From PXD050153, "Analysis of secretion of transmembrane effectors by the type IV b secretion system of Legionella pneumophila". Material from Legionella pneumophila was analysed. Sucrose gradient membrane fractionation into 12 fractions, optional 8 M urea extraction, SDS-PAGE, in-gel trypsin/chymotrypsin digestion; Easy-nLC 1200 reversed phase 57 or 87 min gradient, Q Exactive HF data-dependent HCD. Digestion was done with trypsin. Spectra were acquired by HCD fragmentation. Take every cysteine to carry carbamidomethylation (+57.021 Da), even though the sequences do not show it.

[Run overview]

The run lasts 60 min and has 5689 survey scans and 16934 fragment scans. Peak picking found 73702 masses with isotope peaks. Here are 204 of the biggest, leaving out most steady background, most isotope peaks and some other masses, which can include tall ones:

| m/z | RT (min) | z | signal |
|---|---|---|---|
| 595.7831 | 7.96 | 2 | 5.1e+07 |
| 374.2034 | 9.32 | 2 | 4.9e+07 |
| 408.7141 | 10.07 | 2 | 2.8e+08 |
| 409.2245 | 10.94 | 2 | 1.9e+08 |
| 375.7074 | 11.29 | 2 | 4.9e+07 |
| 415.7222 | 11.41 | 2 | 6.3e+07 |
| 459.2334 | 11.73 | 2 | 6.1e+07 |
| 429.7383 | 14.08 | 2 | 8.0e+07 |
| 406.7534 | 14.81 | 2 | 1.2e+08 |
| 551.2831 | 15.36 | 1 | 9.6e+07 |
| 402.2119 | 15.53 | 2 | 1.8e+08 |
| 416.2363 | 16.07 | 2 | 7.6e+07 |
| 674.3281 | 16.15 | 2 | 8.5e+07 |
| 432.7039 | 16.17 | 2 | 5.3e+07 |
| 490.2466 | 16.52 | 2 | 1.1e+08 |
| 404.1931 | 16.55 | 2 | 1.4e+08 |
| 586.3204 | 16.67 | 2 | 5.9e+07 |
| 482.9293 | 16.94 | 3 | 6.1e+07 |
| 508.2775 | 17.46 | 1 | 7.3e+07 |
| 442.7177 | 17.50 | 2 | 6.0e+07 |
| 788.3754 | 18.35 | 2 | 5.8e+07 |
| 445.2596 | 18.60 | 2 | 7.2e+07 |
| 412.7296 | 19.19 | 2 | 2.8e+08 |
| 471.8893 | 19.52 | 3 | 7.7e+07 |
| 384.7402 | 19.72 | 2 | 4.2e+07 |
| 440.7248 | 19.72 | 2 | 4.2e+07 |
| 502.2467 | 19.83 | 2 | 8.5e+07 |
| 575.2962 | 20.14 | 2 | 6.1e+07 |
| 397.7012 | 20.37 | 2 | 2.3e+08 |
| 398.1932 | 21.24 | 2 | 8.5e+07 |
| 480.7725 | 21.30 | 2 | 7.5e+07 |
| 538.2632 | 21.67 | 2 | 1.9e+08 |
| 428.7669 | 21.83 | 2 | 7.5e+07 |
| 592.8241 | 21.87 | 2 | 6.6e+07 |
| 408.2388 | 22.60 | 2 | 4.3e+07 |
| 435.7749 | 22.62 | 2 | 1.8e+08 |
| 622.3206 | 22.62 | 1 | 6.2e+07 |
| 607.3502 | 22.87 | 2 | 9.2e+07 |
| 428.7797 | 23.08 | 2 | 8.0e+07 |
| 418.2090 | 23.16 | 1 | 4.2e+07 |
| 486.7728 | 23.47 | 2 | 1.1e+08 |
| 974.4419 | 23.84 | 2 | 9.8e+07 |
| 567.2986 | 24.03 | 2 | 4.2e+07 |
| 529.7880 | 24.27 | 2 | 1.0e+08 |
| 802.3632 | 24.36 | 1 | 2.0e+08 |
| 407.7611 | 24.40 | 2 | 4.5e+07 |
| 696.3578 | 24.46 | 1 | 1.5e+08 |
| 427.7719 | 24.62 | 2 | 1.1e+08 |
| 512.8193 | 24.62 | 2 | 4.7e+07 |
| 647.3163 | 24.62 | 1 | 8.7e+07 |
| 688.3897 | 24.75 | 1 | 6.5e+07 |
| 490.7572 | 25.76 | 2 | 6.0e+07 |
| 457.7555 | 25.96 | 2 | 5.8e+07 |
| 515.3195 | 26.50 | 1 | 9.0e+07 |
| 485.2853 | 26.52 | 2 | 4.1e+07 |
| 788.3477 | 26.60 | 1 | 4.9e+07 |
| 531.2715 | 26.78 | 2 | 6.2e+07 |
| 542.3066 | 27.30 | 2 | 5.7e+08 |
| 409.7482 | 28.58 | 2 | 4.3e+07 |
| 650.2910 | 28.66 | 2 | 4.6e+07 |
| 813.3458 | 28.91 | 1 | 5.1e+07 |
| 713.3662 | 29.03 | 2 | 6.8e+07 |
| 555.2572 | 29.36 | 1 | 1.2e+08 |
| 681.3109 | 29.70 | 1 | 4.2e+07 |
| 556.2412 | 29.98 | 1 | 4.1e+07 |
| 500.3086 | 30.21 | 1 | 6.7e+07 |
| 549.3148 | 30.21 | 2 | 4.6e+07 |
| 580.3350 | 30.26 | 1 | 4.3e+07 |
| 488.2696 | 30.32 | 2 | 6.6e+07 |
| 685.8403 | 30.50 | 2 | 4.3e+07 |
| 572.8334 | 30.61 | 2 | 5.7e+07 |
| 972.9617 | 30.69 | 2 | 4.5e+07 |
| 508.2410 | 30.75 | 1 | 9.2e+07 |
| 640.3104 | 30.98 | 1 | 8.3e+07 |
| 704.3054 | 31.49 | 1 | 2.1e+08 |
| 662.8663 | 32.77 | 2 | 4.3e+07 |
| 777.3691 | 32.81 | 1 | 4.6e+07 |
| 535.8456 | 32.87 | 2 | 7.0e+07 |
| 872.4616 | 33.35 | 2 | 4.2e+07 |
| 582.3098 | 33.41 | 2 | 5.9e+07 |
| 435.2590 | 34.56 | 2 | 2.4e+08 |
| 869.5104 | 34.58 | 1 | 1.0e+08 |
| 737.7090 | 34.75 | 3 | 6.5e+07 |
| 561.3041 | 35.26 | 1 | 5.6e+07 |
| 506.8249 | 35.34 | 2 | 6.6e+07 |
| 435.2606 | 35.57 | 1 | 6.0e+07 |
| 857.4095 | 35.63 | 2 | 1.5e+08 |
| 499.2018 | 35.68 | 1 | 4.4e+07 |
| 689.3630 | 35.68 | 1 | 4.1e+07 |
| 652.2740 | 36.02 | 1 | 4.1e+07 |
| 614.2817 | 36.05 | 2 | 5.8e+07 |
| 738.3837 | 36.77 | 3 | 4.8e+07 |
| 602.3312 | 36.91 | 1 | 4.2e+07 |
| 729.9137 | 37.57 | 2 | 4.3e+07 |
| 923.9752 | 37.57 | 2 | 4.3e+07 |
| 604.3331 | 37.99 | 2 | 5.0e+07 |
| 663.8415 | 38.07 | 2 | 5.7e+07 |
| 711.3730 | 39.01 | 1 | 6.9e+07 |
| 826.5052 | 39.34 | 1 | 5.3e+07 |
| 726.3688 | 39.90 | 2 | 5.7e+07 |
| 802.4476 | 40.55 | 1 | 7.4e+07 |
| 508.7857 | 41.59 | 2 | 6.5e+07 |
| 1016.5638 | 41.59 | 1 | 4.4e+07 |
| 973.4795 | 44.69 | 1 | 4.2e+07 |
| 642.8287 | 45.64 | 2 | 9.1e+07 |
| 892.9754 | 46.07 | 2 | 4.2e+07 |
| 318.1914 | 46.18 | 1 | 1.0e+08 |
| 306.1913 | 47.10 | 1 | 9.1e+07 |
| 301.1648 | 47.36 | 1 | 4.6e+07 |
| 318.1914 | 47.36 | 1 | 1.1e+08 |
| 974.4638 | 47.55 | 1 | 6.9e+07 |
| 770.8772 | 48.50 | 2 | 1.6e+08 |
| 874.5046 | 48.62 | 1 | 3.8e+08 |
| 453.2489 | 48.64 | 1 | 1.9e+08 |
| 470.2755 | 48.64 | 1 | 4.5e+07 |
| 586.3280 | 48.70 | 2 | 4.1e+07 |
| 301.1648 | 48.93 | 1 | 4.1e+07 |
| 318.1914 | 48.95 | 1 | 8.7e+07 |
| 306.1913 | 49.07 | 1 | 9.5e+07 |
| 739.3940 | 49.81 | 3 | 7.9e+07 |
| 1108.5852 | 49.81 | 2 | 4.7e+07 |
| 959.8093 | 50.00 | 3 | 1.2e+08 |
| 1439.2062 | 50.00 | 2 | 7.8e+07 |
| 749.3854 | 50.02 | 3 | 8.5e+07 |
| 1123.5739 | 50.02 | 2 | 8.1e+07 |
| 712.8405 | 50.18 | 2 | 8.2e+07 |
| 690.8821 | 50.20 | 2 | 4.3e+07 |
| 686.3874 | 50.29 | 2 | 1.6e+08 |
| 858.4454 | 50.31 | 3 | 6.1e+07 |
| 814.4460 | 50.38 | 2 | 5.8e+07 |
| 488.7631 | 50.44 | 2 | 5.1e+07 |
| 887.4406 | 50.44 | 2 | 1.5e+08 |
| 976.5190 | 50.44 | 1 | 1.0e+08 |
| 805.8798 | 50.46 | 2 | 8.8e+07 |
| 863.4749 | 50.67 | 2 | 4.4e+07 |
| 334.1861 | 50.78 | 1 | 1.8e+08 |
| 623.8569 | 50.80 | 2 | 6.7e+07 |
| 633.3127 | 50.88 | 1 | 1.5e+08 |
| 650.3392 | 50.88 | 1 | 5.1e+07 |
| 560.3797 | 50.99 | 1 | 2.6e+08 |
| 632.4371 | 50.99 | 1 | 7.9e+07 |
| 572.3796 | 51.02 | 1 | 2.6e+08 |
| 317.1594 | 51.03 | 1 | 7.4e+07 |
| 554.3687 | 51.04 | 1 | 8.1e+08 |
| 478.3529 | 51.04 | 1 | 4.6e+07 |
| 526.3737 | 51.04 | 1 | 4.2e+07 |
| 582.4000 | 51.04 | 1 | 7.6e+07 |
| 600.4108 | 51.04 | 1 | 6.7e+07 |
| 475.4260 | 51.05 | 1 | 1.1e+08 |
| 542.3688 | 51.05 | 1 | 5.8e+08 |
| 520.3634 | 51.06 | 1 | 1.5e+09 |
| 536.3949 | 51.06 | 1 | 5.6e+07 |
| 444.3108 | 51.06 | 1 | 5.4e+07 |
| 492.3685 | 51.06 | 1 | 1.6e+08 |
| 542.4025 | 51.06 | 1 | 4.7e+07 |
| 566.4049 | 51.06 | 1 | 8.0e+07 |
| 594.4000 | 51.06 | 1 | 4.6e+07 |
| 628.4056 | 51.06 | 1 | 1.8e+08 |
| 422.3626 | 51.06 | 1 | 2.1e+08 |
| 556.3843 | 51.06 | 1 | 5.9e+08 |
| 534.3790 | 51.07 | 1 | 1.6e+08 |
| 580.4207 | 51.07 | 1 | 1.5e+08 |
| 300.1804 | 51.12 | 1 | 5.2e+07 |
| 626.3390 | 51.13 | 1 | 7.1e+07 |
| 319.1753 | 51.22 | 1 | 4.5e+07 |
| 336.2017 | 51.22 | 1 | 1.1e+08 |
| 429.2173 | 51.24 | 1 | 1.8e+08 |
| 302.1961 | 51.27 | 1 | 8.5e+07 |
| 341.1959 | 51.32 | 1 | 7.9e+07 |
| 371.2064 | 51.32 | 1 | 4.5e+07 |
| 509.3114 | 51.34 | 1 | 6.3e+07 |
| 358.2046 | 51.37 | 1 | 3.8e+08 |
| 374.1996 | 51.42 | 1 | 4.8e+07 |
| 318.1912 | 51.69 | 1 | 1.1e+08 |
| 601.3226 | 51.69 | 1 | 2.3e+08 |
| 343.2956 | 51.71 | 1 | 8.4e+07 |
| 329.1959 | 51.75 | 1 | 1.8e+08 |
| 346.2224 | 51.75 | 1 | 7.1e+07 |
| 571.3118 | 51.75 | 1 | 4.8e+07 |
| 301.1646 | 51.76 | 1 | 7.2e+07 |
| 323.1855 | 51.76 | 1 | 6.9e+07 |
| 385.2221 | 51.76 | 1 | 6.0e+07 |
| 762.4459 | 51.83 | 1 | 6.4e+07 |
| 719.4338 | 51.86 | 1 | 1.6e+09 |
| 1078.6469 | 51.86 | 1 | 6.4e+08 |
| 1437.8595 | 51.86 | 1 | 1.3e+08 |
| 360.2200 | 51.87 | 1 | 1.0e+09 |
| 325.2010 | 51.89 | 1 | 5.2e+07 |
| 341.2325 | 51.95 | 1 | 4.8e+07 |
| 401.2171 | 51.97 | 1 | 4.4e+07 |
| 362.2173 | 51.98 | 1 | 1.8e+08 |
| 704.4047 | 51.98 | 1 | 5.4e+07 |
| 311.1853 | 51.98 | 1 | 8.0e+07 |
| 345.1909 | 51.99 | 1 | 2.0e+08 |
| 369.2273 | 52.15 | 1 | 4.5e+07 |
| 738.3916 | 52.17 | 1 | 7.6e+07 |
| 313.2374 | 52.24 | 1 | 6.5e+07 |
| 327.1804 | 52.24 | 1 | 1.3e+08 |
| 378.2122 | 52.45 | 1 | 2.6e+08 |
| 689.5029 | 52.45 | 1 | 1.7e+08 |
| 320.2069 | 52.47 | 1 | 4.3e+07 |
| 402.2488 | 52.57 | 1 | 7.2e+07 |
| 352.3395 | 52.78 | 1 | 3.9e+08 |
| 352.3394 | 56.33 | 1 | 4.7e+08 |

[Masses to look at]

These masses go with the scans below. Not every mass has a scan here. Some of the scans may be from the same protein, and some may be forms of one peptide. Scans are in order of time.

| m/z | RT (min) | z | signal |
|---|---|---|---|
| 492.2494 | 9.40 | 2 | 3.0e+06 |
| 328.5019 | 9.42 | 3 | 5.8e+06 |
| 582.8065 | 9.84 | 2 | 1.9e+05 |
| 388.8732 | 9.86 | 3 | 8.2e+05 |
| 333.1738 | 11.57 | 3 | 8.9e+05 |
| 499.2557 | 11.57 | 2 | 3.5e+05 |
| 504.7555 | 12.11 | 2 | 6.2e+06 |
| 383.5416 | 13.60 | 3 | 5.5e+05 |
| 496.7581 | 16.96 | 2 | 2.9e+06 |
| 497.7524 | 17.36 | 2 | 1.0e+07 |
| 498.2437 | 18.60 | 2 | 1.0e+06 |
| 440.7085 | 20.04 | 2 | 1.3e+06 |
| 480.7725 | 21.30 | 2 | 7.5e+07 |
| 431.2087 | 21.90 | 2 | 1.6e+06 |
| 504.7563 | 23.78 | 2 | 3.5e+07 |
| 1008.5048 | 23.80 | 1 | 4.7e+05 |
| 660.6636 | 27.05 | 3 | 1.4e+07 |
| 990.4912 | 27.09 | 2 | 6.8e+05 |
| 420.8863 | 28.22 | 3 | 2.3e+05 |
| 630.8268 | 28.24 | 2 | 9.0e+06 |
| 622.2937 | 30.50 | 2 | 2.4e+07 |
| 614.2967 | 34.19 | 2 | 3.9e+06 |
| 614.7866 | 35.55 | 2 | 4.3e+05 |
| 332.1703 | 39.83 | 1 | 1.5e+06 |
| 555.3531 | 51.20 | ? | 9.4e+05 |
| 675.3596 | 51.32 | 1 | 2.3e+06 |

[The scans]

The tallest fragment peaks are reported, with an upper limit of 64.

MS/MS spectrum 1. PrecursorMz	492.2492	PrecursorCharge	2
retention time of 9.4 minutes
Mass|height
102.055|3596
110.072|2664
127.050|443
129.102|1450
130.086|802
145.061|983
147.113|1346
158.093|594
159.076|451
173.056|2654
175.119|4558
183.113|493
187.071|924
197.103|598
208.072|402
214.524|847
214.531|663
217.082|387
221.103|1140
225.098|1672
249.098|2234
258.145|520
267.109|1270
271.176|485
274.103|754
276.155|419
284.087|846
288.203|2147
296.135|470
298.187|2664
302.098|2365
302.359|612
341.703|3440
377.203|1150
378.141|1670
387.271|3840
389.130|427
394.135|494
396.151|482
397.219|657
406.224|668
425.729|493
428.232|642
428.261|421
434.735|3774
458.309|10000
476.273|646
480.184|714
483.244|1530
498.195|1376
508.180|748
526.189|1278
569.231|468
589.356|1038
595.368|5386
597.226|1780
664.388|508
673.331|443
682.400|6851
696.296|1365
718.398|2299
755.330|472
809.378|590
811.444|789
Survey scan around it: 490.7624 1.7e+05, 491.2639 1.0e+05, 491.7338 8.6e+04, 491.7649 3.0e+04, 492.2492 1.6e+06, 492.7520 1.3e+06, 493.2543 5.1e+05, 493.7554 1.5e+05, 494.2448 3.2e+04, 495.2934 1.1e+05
Ranked matches:
* DGESHAVIR - 99%
Protein: Succinate dehydrogenase flavoprotein subunit (sdhA, Q5ZY43)
Peak identities: [(175.119, "y1"), (288.203, "y2"), (387.271, "y3"), (458.309, "y4"), (595.368, "y5"), (298.187, "y5^2+"), (682.400, "y6"), (341.703, "y6^2+"), (811.444, "y7"), (406.224, "y7^2+"), (434.735, "y8^2+"), (173.056, "b2"), (302.098, "b3"), (389.130, "b4"), (526.189, "b5"), (597.226, "b6"), (696.296, "b7"), (809.378, "b8"), (158.093, "y1-NH3"), (271.176, "y2-NH3"), (664.388, "y6-H2O"), (397.219, "y7-H2O^2+"), (425.729, "y8-H2O^2+"), (284.087, "b3-H2O"), (508.180, "b5-H2O"), (145.061, "a2"), (274.103, "a3"), (498.195, "a5"), (569.231, "a6"), (483.244, "parent-H2O^2+"), (159.076, "GE-CO internal"), (187.071, "GE internal"), (197.103, "SH-CO internal"), (217.082, "ES internal"), (225.098, "SH internal"), (296.135, "SHA internal"), (102.055, "imm. E"), (110.072, "imm. H")]
Probably mixed in: EHELVTEK/2 at m/z 492.75, with y1 147.113, b2 267.109, y2 276.155, y3 377.203, b3 396.151, y4 476.273, y5 589.356, y6 718.398

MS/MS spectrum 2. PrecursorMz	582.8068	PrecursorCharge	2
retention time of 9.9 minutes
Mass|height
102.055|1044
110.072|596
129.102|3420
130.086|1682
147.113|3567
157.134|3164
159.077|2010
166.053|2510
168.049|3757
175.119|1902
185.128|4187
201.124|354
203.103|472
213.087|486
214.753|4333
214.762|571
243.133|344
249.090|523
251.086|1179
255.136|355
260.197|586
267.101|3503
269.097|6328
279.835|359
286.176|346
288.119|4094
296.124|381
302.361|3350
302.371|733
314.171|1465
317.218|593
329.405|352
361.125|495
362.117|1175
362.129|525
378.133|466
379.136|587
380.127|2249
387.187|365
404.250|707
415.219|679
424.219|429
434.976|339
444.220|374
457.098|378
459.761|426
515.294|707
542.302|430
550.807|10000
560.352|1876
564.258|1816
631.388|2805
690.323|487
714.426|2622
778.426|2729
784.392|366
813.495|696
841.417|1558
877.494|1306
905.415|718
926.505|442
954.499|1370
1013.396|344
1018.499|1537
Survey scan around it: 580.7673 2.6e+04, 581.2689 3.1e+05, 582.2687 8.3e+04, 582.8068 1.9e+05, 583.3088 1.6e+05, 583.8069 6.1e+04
Ranked matches:
* TGEVM[Oxidation]ASGLKR - 99%
Protein: Succinate dehydrogenase flavoprotein subunit (sdhA, Q5ZY43)
Peak identities: [(175.119, "y1"), (560.352, "y5"), (631.388, "y6"), (778.426, "y7"), (877.494, "y8"), (159.077, "b2"), (288.119, "b3"), (387.187, "b4"), (714.426, "y7-CH4SO"), (813.495, "y8-CH4SO"), (550.807, "parent-CH4SO^2+"), (102.055, "imm. E")]

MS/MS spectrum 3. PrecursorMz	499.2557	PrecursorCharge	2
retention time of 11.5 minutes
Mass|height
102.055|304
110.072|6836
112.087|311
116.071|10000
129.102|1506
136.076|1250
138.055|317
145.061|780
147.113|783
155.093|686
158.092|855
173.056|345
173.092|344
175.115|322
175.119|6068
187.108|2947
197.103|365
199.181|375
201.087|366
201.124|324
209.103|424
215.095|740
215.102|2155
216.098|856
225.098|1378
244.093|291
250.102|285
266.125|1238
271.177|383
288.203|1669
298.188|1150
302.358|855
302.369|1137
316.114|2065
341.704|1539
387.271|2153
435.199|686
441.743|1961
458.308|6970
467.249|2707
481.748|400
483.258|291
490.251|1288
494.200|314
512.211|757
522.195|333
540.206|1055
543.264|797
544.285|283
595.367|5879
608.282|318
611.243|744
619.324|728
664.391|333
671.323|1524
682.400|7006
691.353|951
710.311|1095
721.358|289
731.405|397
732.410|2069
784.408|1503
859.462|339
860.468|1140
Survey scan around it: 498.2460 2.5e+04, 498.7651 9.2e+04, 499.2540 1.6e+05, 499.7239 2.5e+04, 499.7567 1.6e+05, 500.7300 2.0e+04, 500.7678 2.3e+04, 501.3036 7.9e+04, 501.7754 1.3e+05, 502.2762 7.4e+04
Against scan 1, this peptide measures about 14.01 Da heavier. Shared peaks include that scan's y1, y2, y3, y4, y5, y5^2+, y6 and y6^2+. Shifted by that mass, divided by the ion's charge: scan 1's b3 to 316.114, b5 to 540.206, b6 to 611.243, b7 to 710.311, y8^2+ to 441.743.
Ranked matches:
* DGE[Methyl]SHAVIR - 90%
Protein: Succinate dehydrogenase flavoprotein subunit (sdhA, Q5ZY43)
Peak identities: [(175.119, "y1"), (288.203, "y2"), (387.271, "y3"), (458.308, "y4"), (595.367, "y5"), (298.188, "y5^2+"), (682.400, "y6"), (341.704, "y6^2+"), (441.743, "y8^2+"), (173.056, "b2"), (316.114, "b3"), (540.206, "b5"), (611.243, "b6"), (710.311, "b7"), (158.092, "y1-NH3"), (271.177, "y2-NH3"), (664.391, "y6-H2O"), (522.195, "b5-H2O"), (145.061, "a2"), (512.211, "a5"), (490.251, "parent-H2O^2+"), (173.092, "GE[Methyl]-CO internal"), (197.103, "SH-CO internal"), (201.087, "GE[Methyl] internal"), (209.103, "HA internal"), (225.098, "SH internal"), (110.072, "imm. H"), (112.087, "imm. R-NH3")]

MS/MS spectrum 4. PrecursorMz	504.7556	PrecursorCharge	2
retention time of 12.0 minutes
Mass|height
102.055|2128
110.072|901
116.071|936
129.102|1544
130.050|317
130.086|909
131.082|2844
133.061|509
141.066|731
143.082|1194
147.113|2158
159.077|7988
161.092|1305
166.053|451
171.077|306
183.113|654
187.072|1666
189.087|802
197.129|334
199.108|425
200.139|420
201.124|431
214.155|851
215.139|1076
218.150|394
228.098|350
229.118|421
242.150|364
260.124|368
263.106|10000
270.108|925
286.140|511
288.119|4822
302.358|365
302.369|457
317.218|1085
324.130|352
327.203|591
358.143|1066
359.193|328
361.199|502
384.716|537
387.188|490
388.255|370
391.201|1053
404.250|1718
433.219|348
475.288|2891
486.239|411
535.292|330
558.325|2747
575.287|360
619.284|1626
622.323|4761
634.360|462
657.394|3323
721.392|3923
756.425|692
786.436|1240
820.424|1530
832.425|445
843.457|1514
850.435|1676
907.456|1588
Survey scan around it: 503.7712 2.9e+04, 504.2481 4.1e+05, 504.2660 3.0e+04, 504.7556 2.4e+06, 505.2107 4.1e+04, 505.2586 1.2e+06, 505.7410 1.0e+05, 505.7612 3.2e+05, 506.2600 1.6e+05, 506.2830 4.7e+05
Relative to scan 2, this peptide measures about 156.10 Da lighter. The peaks in common include that scan's b2, b3 and b4. Moved by the same mass: scan 2's y5 to 404.250 (y4 here), y6 to 475.288 (y5 here), y7 to 622.323 (y6 here), y8 to 721.392 (y7 here).
Ranked matches:
* TGEVM[Oxidation]ASGLK - 99%
Protein: Succinate dehydrogenase flavoprotein subunit (sdhA, Q5ZY43)
Peak identities: [(147.113, "y1"), (317.218, "y3"), (404.250, "y4"), (475.288, "y5"), (622.323, "y6"), (721.392, "y7"), (361.199, "y7^2+"), (850.435, "y8"), (907.456, "y9"), (159.077, "b2"), (288.119, "b3"), (387.188, "b4"), (129.102, "y1-H2O"), (130.086, "y1-NH3"), (558.325, "y6-CH4SO"), (657.394, "y7-CH4SO"), (786.436, "y8-CH4SO"), (832.425, "y8-H2O"), (843.457, "y9-CH4SO"), (141.066, "b2-H2O"), (270.108, "b3-H2O"), (131.082, "a2"), (260.124, "a3"), (359.193, "a4"), (187.072, "GE internal"), (201.124, "EV-CO internal"), (229.118, "EV internal"), (286.140, "GEV internal"), (102.055, "imm. E")]

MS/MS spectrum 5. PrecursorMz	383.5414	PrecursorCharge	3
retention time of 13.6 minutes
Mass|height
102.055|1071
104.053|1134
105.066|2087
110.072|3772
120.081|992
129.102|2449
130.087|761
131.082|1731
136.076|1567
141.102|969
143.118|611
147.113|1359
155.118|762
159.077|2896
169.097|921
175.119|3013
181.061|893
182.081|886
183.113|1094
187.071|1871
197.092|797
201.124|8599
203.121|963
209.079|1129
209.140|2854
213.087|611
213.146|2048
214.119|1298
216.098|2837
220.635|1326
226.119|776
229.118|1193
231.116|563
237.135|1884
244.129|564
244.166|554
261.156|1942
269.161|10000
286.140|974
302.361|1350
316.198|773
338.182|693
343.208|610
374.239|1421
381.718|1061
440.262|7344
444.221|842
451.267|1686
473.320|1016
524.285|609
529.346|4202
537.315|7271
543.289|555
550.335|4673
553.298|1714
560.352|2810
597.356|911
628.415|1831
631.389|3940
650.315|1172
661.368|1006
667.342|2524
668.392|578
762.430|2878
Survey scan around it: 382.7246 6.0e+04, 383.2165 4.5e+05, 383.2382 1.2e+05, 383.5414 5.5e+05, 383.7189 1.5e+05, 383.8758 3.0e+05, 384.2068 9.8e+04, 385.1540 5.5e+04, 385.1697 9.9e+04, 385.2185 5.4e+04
Against scan 2, this peptide measures about 16.00 Da lighter. Recurring here: that scan's b2, y1, y5 and y6. Shifted by that mass: scan 2's y7 to 762.430.
Ranked matches:
* TGEVMASGLKR - 99%
Protein: Succinate dehydrogenase flavoprotein subunit (sdhA, Q5ZY43)
Peak identities: [(175.119, "y1"), (473.320, "y4"), (560.352, "y5"), (631.389, "y6"), (316.198, "y6^2+"), (762.430, "y7"), (381.718, "y7^2+"), (524.285, "y10^2+"), (159.077, "b2"), (131.082, "a2"), (102.055, "imm. E"), (104.053, "imm. M")]

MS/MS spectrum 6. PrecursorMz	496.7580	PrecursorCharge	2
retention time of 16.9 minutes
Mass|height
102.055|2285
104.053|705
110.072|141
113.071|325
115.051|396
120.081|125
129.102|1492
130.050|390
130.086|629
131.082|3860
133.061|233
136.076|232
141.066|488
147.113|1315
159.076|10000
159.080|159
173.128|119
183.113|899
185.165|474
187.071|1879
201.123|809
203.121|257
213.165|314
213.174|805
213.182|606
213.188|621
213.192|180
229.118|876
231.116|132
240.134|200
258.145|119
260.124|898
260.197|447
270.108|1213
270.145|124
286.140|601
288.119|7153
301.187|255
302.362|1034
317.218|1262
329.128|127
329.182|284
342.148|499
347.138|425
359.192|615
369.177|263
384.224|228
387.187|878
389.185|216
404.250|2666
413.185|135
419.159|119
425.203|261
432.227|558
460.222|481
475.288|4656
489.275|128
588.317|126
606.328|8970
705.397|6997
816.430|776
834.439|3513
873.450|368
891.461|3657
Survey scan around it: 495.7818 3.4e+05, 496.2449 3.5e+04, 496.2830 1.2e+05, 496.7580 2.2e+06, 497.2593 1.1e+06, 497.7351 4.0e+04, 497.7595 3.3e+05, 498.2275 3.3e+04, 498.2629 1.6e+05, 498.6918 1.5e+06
Compared with scan 4, the neutral mass is about 16.00 Da lighter. Recurring here: that scan's b2, b3, b4, y1, y3, y4 and y5. Shifted by that mass: that scan's y6 to 606.328, y7 to 705.397, y8 to 834.439, y9 to 891.461.
Ranked matches:
* TGEVMASGLK - 99%
Protein: Succinate dehydrogenase flavoprotein subunit (sdhA, Q5ZY43)
Peak identities: [(147.113, "y1"), (260.197, "y2"), (317.218, "y3"), (404.250, "y4"), (475.288, "y5"), (606.328, "y6"), (705.397, "y7"), (834.439, "y8"), (891.461, "y9"), (159.076, "b2"), (288.119, "b3"), (387.187, "b4"), (129.102, "y1-H2O"), (130.086, "y1-NH3"), (588.317, "y6-H2O"), (816.430, "y8-H2O"), (873.450, "y9-H2O"), (141.066, "b2-H2O"), (270.108, "b3-H2O"), (369.177, "b4-H2O"), (131.082, "a2"), (260.124, "a3"), (359.192, "a4"), (187.071, "GE internal"), (201.123, "EV-CO internal"), (203.121, "VM-CO internal"), (229.118, "EV internal"), (231.116, "VM internal"), (240.134, "SGL-H2O internal"), (258.145, "SGL internal"), (286.140, "GEV internal"), (329.182, "ASGL internal"), (347.138, "MASG internal"), (389.185, "VMAS internal"), (102.055, "imm. E"), (104.053, "imm. M")]

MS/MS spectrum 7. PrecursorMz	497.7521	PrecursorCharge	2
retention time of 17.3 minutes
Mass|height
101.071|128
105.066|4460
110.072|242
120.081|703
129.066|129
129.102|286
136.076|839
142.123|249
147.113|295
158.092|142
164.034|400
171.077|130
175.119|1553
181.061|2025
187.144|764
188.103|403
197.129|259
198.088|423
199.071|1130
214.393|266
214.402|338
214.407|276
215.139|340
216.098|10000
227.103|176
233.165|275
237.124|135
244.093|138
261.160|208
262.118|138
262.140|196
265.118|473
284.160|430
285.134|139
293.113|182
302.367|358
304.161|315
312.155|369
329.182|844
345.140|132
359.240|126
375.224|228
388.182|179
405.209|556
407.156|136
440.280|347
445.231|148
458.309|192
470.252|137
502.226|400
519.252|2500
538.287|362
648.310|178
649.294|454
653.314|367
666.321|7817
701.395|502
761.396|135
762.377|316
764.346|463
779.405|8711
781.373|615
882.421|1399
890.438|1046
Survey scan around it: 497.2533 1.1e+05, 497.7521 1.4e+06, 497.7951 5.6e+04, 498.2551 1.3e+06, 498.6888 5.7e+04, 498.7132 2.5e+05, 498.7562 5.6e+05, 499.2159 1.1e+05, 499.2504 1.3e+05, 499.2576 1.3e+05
Ranked matches:
* SQIFNTER - 99%
Protein: Succinate dehydrogenase flavoprotein subunit (sdhA, Q5ZY43)
Peak identities: [(175.119, "y1"), (304.161, "y2"), (405.209, "y3"), (519.252, "y4"), (666.321, "y5"), (779.405, "y6"), (216.098, "b2"), (329.182, "b3"), (158.092, "y1-NH3"), (388.182, "y3-NH3"), (502.226, "y4-NH3"), (648.310, "y5-H2O"), (649.294, "y5-NH3"), (761.396, "y6-H2O"), (762.377, "y6-NH3"), (890.438, "y7-NH3"), (445.231, "y7-H2O^2+"), (198.088, "b2-H2O"), (199.071, "b2-NH3"), (312.155, "b3-NH3"), (188.103, "a2"), (233.165, "IF-CO internal"), (261.160, "IF internal"), (262.118, "FN internal"), (345.140, "NTE internal"), (101.071, "imm. Q"), (120.081, "imm. F")]

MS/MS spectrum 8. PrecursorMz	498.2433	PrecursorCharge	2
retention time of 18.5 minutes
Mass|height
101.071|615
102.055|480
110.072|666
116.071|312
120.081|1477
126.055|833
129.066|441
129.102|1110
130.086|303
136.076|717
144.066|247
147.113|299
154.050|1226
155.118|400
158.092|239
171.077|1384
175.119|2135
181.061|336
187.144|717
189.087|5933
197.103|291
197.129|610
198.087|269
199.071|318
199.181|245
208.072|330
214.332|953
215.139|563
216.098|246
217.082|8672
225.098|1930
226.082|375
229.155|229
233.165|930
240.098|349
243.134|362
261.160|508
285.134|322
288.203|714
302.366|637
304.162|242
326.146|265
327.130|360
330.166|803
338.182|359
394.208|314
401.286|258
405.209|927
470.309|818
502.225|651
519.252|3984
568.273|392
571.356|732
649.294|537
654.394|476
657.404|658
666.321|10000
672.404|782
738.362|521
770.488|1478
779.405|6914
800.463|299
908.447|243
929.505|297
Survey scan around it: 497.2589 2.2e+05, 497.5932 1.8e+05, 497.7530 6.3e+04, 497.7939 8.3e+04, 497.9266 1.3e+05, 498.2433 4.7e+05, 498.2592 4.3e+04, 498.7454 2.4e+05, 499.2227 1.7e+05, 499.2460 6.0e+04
Relative to scan 7, the neutral mass is about 0.98 Da heavier. The peaks in common include that scan's y1, y2, y3, y4, y5 and y6. Shifted by that mass: scan 7's b2 to 217.082, b3 to 330.166.
Ranked matches:
* SQ[Deamidated]IFNTER - 99%
Protein: Succinate dehydrogenase flavoprotein subunit (sdhA, Q5ZY43)
Peak identities: [(175.119, "y1"), (304.162, "y2"), (405.209, "y3"), (519.252, "y4"), (666.321, "y5"), (779.405, "y6"), (908.447, "y7"), (217.082, "b2"), (330.166, "b3"), (158.092, "y1-NH3"), (502.225, "y4-NH3"), (649.294, "y5-NH3"), (199.071, "b2-H2O"), (189.087, "a2"), (198.087, "NT-H2O internal"), (215.139, "Q[Deamidated]I-CO internal"), (216.098, "NT internal"), (233.165, "IF-CO internal"), (243.134, "Q[Deamidated]I internal"), (261.160, "IF internal"), (102.055, "imm. E"), (120.081, "imm. F")]

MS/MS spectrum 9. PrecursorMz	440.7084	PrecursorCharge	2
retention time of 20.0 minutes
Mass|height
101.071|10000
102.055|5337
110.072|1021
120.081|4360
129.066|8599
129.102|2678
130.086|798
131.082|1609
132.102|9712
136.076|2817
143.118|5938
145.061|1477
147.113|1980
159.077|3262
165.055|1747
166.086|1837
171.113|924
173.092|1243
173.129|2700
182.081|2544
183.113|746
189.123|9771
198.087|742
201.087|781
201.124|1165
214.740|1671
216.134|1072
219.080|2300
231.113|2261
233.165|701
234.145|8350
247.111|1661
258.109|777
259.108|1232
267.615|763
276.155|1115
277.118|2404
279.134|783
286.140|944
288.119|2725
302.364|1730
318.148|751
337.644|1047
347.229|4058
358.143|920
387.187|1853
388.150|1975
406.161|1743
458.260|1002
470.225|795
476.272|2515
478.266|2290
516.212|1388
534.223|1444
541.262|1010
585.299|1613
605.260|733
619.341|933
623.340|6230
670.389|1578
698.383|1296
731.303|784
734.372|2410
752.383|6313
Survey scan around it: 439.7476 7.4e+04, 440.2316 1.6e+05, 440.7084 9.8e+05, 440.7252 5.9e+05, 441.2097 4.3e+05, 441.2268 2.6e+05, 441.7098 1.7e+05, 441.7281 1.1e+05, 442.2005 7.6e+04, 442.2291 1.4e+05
Relative to scan 4, this peptide measures about 128.09 Da lighter. Recurring here: that scan's b2, b3 and b4. Moved by the same mass: scan 4's y3 to 189.123 (y2 here), y4 to 276.155 (y3 here).
Ranked matches:
* TGEVM[Oxidation]ASGL - 99%
Protein: Succinate dehydrogenase flavoprotein subunit (sdhA, Q5ZY43)
Peak identities: [(132.102, "y1"), (189.123, "y2"), (276.155, "y3"), (159.077, "b2"), (288.119, "b3"), (387.187, "b4"), (534.223, "b5"), (605.260, "b6"), (171.113, "y2-H2O"), (470.225, "b5-CH4SO"), (516.212, "b5-H2O"), (541.262, "b6-CH4SO"), (731.303, "b8-H2O"), (131.082, "a2"), (286.140, "GEV internal"), (318.148, "VM[Oxidation]A internal"), (102.055, "imm. E")]

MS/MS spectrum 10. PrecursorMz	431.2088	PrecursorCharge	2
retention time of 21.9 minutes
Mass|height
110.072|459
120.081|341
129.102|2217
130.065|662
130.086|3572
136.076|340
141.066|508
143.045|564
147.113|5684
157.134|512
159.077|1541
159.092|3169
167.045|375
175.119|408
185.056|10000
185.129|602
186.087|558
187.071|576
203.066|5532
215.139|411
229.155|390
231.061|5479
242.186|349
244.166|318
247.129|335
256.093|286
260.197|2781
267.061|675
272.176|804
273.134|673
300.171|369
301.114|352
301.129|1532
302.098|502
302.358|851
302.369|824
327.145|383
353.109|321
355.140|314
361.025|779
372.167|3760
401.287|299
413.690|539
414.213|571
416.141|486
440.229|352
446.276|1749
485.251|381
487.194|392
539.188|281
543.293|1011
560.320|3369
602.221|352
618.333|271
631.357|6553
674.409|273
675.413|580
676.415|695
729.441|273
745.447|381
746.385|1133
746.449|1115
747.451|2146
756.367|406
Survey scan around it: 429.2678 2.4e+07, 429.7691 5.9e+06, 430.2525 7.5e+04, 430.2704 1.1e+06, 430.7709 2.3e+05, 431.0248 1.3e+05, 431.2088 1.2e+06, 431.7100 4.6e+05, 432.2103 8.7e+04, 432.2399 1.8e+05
Ranked matches:
* DDANWIK - 99%
Protein: Succinate dehydrogenase flavoprotein subunit (sdhA, Q5ZY43)
Peak identities: [(147.113, "y1"), (260.197, "y2"), (446.276, "y3"), (560.320, "y4"), (631.357, "y5"), (746.385, "y6"), (231.061, "b2"), (302.098, "b3"), (416.141, "b4"), (602.221, "b5"), (129.102, "y1-H2O"), (130.086, "y1-NH3"), (242.186, "y2-H2O"), (543.293, "y4-NH3"), (203.066, "a2"), (159.077, "DA-CO internal"), (186.087, "AN internal"), (187.071, "DA internal"), (272.176, "WI-CO internal"), (273.134, "NW-CO internal"), (300.171, "WI internal"), (301.114, "DAN internal"), (301.129, "NW internal"), (372.167, "ANW internal"), (414.213, "NWI internal"), (485.251, "ANWI internal"), (487.194, "DANW internal"), (159.092, "imm. W")]

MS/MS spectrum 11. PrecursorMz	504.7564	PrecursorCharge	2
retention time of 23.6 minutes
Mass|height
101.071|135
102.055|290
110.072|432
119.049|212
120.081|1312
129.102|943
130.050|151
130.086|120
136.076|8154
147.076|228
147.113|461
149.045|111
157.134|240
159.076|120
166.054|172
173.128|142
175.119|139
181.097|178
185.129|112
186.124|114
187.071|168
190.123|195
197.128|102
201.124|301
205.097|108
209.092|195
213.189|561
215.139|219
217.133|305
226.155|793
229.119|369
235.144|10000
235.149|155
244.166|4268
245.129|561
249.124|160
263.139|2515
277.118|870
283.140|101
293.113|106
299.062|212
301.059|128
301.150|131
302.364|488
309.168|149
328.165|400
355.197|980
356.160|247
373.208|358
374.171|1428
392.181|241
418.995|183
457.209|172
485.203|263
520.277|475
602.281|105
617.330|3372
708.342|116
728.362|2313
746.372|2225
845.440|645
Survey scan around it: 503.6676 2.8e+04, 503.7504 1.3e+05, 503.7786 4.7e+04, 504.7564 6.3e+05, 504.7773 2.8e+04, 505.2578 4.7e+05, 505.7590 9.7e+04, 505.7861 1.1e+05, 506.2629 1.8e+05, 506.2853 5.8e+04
Ranked matches:
* YVEPFEPK - 99%
Protein: Succinate dehydrogenase flavoprotein subunit (sdhA, Q5ZY43)
Peak identities: [(147.113, "y1"), (244.166, "y2"), (373.208, "y3"), (520.277, "y4"), (617.330, "y5"), (309.168, "y5^2+"), (746.372, "y6"), (845.440, "y7"), (263.139, "b2"), (392.181, "b3"), (129.102, "y1-H2O"), (130.086, "y1-NH3"), (226.155, "y2-H2O"), (355.197, "y3-H2O"), (728.362, "y6-H2O"), (245.129, "b2-H2O"), (374.171, "b3-H2O"), (235.144, "a2"), (201.124, "VE-CO internal"), (229.119, "VE internal"), (249.124, "FE-CO internal"), (277.118, "FE internal"), (102.055, "imm. E"), (120.081, "imm. F"), (136.076, "imm. Y")]

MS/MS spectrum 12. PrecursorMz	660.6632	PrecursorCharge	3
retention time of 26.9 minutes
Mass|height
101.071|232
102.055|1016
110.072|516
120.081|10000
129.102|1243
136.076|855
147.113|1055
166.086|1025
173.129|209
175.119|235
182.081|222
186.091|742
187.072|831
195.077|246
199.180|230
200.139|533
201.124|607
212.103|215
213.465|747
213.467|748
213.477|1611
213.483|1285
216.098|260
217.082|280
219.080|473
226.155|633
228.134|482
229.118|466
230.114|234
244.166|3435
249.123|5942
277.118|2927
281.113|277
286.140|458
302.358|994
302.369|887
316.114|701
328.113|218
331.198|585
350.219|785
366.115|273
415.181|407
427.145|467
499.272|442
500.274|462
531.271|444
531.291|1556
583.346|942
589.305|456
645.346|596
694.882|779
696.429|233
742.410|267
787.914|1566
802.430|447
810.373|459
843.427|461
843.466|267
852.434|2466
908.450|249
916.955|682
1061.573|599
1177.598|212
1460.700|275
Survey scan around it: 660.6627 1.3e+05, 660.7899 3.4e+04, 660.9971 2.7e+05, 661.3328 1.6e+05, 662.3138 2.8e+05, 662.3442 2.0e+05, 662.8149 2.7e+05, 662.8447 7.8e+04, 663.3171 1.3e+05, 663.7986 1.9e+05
Ranked matches:
* FEEGEVIDYRPVNTSPK - 99%
Protein: Succinate dehydrogenase flavoprotein subunit (sdhA, Q5ZY43)
Peak identities: [(147.113, "y1"), (244.166, "y2"), (331.198, "y3"), (742.410, "y7"), (1061.573, "y9"), (531.291, "y9^2+"), (694.882, "y12^2+"), (787.914, "y14^2+"), (852.434, "y15^2+"), (916.955, "y16^2+"), (277.118, "b2"), (129.102, "y1-H2O"), (226.155, "y2-H2O"), (843.427, "y15-H2O^2+"), (908.450, "y16-NH3^2+"), (249.123, "a2"), (187.072, "EG internal"), (201.124, "EV-CO internal"), (216.098, "NT internal"), (229.118, "EV internal"), (286.140, "GEV internal"), (316.114, "EEG internal"), (415.181, "EGEV internal"), (102.055, "imm. E"), (120.081, "imm. F"), (136.076, "imm. Y")]

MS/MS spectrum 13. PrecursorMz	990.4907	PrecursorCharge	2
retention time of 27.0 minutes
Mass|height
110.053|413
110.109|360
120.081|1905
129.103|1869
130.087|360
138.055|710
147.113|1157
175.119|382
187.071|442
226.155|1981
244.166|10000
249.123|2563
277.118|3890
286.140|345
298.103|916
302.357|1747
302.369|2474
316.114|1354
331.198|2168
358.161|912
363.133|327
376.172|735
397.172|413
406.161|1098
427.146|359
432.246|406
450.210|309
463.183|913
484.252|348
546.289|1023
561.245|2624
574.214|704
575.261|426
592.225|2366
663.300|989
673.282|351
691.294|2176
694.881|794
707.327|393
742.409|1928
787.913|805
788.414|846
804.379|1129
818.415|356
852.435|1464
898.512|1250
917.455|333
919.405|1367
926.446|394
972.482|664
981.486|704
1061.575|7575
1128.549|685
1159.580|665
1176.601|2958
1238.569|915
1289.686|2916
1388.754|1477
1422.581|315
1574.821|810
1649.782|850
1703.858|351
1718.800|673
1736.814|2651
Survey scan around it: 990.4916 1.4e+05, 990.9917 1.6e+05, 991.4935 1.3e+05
The same neutral mass as scan 12, in a different charge state and at about the same time. The peaks in common include that scan's y1, y2, y3, y7, y9, y12^2+, y14^2+ and y15^2+.
Ranked matches:
* FEEGEVIDYRPVNTSPK - 99%
Protein: Succinate dehydrogenase flavoprotein subunit (sdhA, Q5ZY43)
Peak identities: [(147.113, "y1"), (244.166, "y2"), (331.198, "y3"), (432.246, "y4"), (546.289, "y5"), (742.409, "y7"), (898.512, "y8"), (1061.575, "y9"), (1176.601, "y10"), (1289.686, "y11"), (1388.754, "y12"), (694.881, "y12^2+"), (1574.821, "y14"), (787.913, "y14^2+"), (1703.858, "y15"), (852.435, "y15^2+"), (277.118, "b2"), (406.161, "b3"), (463.183, "b4"), (592.225, "b5"), (691.294, "b6"), (804.379, "b7"), (919.405, "b8"), (1238.569, "b10"), (1649.782, "b14"), (1736.814, "b15"), (129.103, "y1-H2O"), (130.087, "y1-NH3"), (226.155, "y2-H2O"), (1159.580, "y10-NH3"), (574.214, "b5-H2O"), (673.282, "b6-H2O"), (1718.800, "b15-H2O"), (249.123, "a2"), (663.300, "a6"), (981.486, "parent-H2O^2+"), (187.071, "EG internal"), (286.140, "GEV internal"), (298.103, "EEG-H2O internal"), (316.114, "EEG internal"), (120.081, "imm. F"), (788.414, "y14^2+ isotope")]

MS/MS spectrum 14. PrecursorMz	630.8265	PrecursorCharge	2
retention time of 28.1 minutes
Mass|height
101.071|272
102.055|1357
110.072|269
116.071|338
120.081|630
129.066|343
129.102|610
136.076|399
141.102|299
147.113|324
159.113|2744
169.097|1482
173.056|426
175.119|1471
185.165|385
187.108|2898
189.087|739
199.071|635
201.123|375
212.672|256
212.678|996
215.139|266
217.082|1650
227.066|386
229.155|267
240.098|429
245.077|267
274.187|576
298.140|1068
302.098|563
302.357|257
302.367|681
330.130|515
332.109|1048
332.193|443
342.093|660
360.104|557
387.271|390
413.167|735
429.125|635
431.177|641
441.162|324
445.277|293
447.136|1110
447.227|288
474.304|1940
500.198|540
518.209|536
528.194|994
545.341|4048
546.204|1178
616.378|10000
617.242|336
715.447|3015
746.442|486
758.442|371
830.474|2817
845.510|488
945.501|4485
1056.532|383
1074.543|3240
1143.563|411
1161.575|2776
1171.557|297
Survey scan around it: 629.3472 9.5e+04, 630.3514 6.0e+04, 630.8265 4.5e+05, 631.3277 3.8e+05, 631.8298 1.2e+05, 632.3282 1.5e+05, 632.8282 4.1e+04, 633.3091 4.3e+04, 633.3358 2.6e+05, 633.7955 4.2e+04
Ranked matches:
* VSEDDVAASLVR - 99%
Protein: Succinate dehydrogenase flavoprotein subunit (sdhA, Q5ZY43)
Peak identities: [(175.119, "y1"), (274.187, "y2"), (387.271, "y3"), (474.304, "y4"), (545.341, "y5"), (616.378, "y6"), (715.447, "y7"), (830.474, "y8"), (945.501, "y9"), (1074.543, "y10"), (1161.575, "y11"), (187.108, "b2"), (431.177, "b4"), (546.204, "b5"), (1056.532, "y10-H2O"), (1143.563, "y11-H2O"), (169.097, "b2-H2O"), (298.140, "b3-H2O"), (413.167, "b4-H2O"), (528.194, "b5-H2O"), (159.113, "a2"), (518.209, "a5"), (189.087, "SE-CO internal"), (199.071, "SE-H2O internal"), (201.123, "SL internal"), (217.082, "SE internal"), (227.066, "ED-H2O internal"), (245.077, "ED internal"), (330.130, "DDV internal"), (332.109, "SED internal"), (342.093, "EDD-H2O internal"), (360.104, "EDD internal"), (447.136, "SEDD internal"), (102.055, "imm. E")]

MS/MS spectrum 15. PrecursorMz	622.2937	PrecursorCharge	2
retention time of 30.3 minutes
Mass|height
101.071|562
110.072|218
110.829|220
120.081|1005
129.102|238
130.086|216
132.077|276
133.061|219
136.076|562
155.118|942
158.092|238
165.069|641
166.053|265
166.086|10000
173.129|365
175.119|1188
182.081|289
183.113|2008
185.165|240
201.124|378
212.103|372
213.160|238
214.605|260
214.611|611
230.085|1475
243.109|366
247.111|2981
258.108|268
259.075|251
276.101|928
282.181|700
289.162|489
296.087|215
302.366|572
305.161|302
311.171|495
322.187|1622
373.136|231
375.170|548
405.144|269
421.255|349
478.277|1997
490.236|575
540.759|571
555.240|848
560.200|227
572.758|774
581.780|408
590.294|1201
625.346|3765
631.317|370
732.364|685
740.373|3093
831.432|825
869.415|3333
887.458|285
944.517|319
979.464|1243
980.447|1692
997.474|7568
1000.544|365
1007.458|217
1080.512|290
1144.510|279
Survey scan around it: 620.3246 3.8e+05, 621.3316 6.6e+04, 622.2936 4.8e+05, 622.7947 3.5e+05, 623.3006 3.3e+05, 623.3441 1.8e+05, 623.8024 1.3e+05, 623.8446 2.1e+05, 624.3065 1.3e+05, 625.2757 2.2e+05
Ranked matches:
* VM[Oxidation]QEDFGVFR - 99%
Protein: Succinate dehydrogenase flavoprotein subunit (sdhA, Q5ZY43)
Peak identities: [(175.119, "y1"), (322.187, "y2"), (421.255, "y3"), (478.277, "y4"), (625.346, "y5"), (740.373, "y6"), (869.415, "y7"), (997.474, "y8"), (1144.510, "y9"), (572.758, "y9^2+"), (247.111, "b2"), (375.170, "b3"), (158.092, "y1-NH3"), (305.161, "y2-NH3"), (979.464, "y8-H2O"), (980.447, "y8-NH3"), (490.236, "y8-H2O^2+"), (1080.512, "y9-CH4SO"), (540.759, "y9-CH4SO^2+"), (183.113, "b2-CH4SO"), (311.171, "b3-CH4SO"), (555.240, "b5-CH4SO"), (590.294, "parent-CH4SO^2+"), (258.108, "QE internal"), (276.101, "M[Oxidation]Q internal"), (373.136, "QED internal"), (405.144, "M[Oxidation]QE internal"), (101.071, "imm. Q"), (120.081, "imm. F")]

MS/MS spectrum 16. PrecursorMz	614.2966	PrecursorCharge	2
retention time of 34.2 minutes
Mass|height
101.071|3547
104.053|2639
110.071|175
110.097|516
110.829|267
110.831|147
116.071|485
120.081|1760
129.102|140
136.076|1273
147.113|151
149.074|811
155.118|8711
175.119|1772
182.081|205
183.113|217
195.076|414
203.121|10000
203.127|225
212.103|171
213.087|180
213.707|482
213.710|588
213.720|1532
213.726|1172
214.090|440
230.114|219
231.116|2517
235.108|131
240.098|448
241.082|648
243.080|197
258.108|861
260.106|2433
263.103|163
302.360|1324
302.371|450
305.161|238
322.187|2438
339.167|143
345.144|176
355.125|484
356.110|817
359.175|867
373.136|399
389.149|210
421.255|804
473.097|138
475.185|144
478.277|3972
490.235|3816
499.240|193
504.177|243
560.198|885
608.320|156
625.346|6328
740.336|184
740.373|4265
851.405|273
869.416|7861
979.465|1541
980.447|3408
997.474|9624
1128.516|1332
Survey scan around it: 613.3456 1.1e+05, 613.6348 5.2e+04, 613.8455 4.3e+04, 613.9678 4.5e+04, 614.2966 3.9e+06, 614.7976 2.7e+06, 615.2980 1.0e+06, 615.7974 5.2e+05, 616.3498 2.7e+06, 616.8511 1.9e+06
Relative to scan 15, the neutral mass is about 15.99 Da lighter. Shared peaks include scan 15's y1, y2, y3, y4, y5, y6, y7 and y8. Moved by the same mass: scan 15's b2 to 231.116, b3 to 359.175, y9 to 1128.516.
Ranked matches:
* VMQEDFGVFR - 99%
Protein: Succinate dehydrogenase flavoprotein subunit (sdhA, Q5ZY43)
Peak identities: [(175.119, "y1"), (322.187, "y2"), (421.255, "y3"), (478.277, "y4"), (625.346, "y5"), (740.373, "y6"), (869.416, "y7"), (997.474, "y8"), (499.240, "y8^2+"), (1128.516, "y9"), (231.116, "b2"), (359.175, "b3"), (305.161, "y2-NH3"), (608.320, "y5-NH3"), (851.405, "y7-H2O"), (979.465, "y8-H2O"), (980.447, "y8-NH3"), (490.235, "y8-H2O^2+"), (203.121, "a2"), (230.114, "QE-CO internal"), (235.108, "DF-CO internal"), (240.098, "QE-H2O internal"), (258.108, "QE internal"), (260.106, "MQ internal"), (263.103, "DF internal"), (355.125, "QED-H2O internal"), (373.136, "QED internal"), (389.149, "MQE internal"), (504.177, "MQED internal"), (101.071, "imm. Q"), (104.053, "imm. M"), (120.081, "imm. F")]

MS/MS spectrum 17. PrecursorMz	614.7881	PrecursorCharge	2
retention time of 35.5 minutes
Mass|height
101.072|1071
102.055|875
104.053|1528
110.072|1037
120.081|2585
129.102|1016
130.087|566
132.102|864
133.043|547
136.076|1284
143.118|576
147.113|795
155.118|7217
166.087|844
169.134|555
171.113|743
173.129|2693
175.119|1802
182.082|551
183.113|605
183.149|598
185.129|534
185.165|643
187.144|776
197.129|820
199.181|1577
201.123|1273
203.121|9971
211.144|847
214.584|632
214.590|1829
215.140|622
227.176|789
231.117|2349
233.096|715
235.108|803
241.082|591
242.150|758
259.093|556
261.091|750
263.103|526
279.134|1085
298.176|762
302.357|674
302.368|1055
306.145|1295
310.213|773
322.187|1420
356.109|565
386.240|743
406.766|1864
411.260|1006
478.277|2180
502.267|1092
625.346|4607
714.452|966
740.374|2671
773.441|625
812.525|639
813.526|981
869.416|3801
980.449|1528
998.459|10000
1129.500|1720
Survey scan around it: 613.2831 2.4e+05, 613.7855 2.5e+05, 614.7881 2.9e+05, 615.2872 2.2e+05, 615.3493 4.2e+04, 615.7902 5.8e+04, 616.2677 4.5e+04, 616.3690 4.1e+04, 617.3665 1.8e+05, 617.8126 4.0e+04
Compared with scan 16, the neutral mass is about 0.98 Da heavier. Recurring here: scan 16's b2, y1, y2, y4, y5, y6 and y7. Shifted by that mass: that scan's y8 to 998.459, y9 to 1129.500.
Ranked matches:
* VMQ[Deamidated]EDFGVFR - 99%
Protein: Succinate dehydrogenase flavoprotein subunit (sdhA, Q5ZY43)
Peak identities: [(175.119, "y1"), (322.187, "y2"), (478.277, "y4"), (625.346, "y5"), (740.374, "y6"), (869.416, "y7"), (998.459, "y8"), (1129.500, "y9"), (231.117, "b2"), (980.449, "y8-H2O"), (203.121, "a2"), (233.096, "MQ[Deamidated]-CO internal"), (235.108, "DF-CO internal"), (241.082, "Q[Deamidated]E-H2O internal"), (259.093, "Q[Deamidated]E internal"), (261.091, "MQ[Deamidated] internal"), (263.103, "DF internal"), (102.055, "imm. E"), (104.053, "imm. M"), (120.081, "imm. F")]

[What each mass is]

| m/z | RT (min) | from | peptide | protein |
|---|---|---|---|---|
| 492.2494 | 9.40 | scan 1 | DGESHAVIR | sdhA |
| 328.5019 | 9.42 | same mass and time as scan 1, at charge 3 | DGESHAVIR | sdhA |
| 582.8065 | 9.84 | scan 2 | TGEVM[Oxidation]ASGLKR | sdhA |
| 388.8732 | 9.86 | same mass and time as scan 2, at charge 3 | TGEVM[Oxidation]ASGLKR | sdhA |
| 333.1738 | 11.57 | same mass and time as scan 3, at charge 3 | DGE[Methyl]SHAVIR | sdhA |
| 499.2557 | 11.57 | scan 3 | DGE[Methyl]SHAVIR | sdhA |
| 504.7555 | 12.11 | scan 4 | TGEVM[Oxidation]ASGLK | sdhA |
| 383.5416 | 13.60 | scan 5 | TGEVMASGLKR | sdhA |
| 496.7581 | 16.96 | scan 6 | TGEVMASGLK | sdhA |
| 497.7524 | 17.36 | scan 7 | SQIFNTER | sdhA |
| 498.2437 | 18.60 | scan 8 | SQ[Deamidated]IFNTER | sdhA |
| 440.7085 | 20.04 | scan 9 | TGEVM[Oxidation]ASGL | sdhA |
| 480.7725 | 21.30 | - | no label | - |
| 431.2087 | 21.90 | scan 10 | DDANWIK | sdhA |
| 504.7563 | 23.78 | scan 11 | YVEPFEPK | sdhA |
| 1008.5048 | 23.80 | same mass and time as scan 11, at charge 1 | YVEPFEPK | sdhA |
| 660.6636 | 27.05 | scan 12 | FEEGEVIDYRPVNTSPK | sdhA |
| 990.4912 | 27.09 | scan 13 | FEEGEVIDYRPVNTSPK | sdhA |
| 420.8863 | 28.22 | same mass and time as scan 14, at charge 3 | VSEDDVAASLVR | sdhA |
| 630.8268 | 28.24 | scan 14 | VSEDDVAASLVR | sdhA |
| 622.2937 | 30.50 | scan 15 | VM[Oxidation]QEDFGVFR | sdhA |
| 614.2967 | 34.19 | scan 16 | VMQEDFGVFR | sdhA |
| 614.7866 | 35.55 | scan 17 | VMQ[Deamidated]EDFGVFR | sdhA |
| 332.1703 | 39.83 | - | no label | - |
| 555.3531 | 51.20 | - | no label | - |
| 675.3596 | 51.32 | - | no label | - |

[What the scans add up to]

- Scans 1, 2, 3, 4, 5, 6, 7, 8, 9, 10, 11, 12, 13, 14, 15, 16 and 17: 10 peptides of Succinate dehydrogenase flavoprotein subunit (sdhA, Q5ZY43). These scans cover residues 433-444, 453-461, 467-487, 504-511, 550-556 and 561-585 of its 589 residues.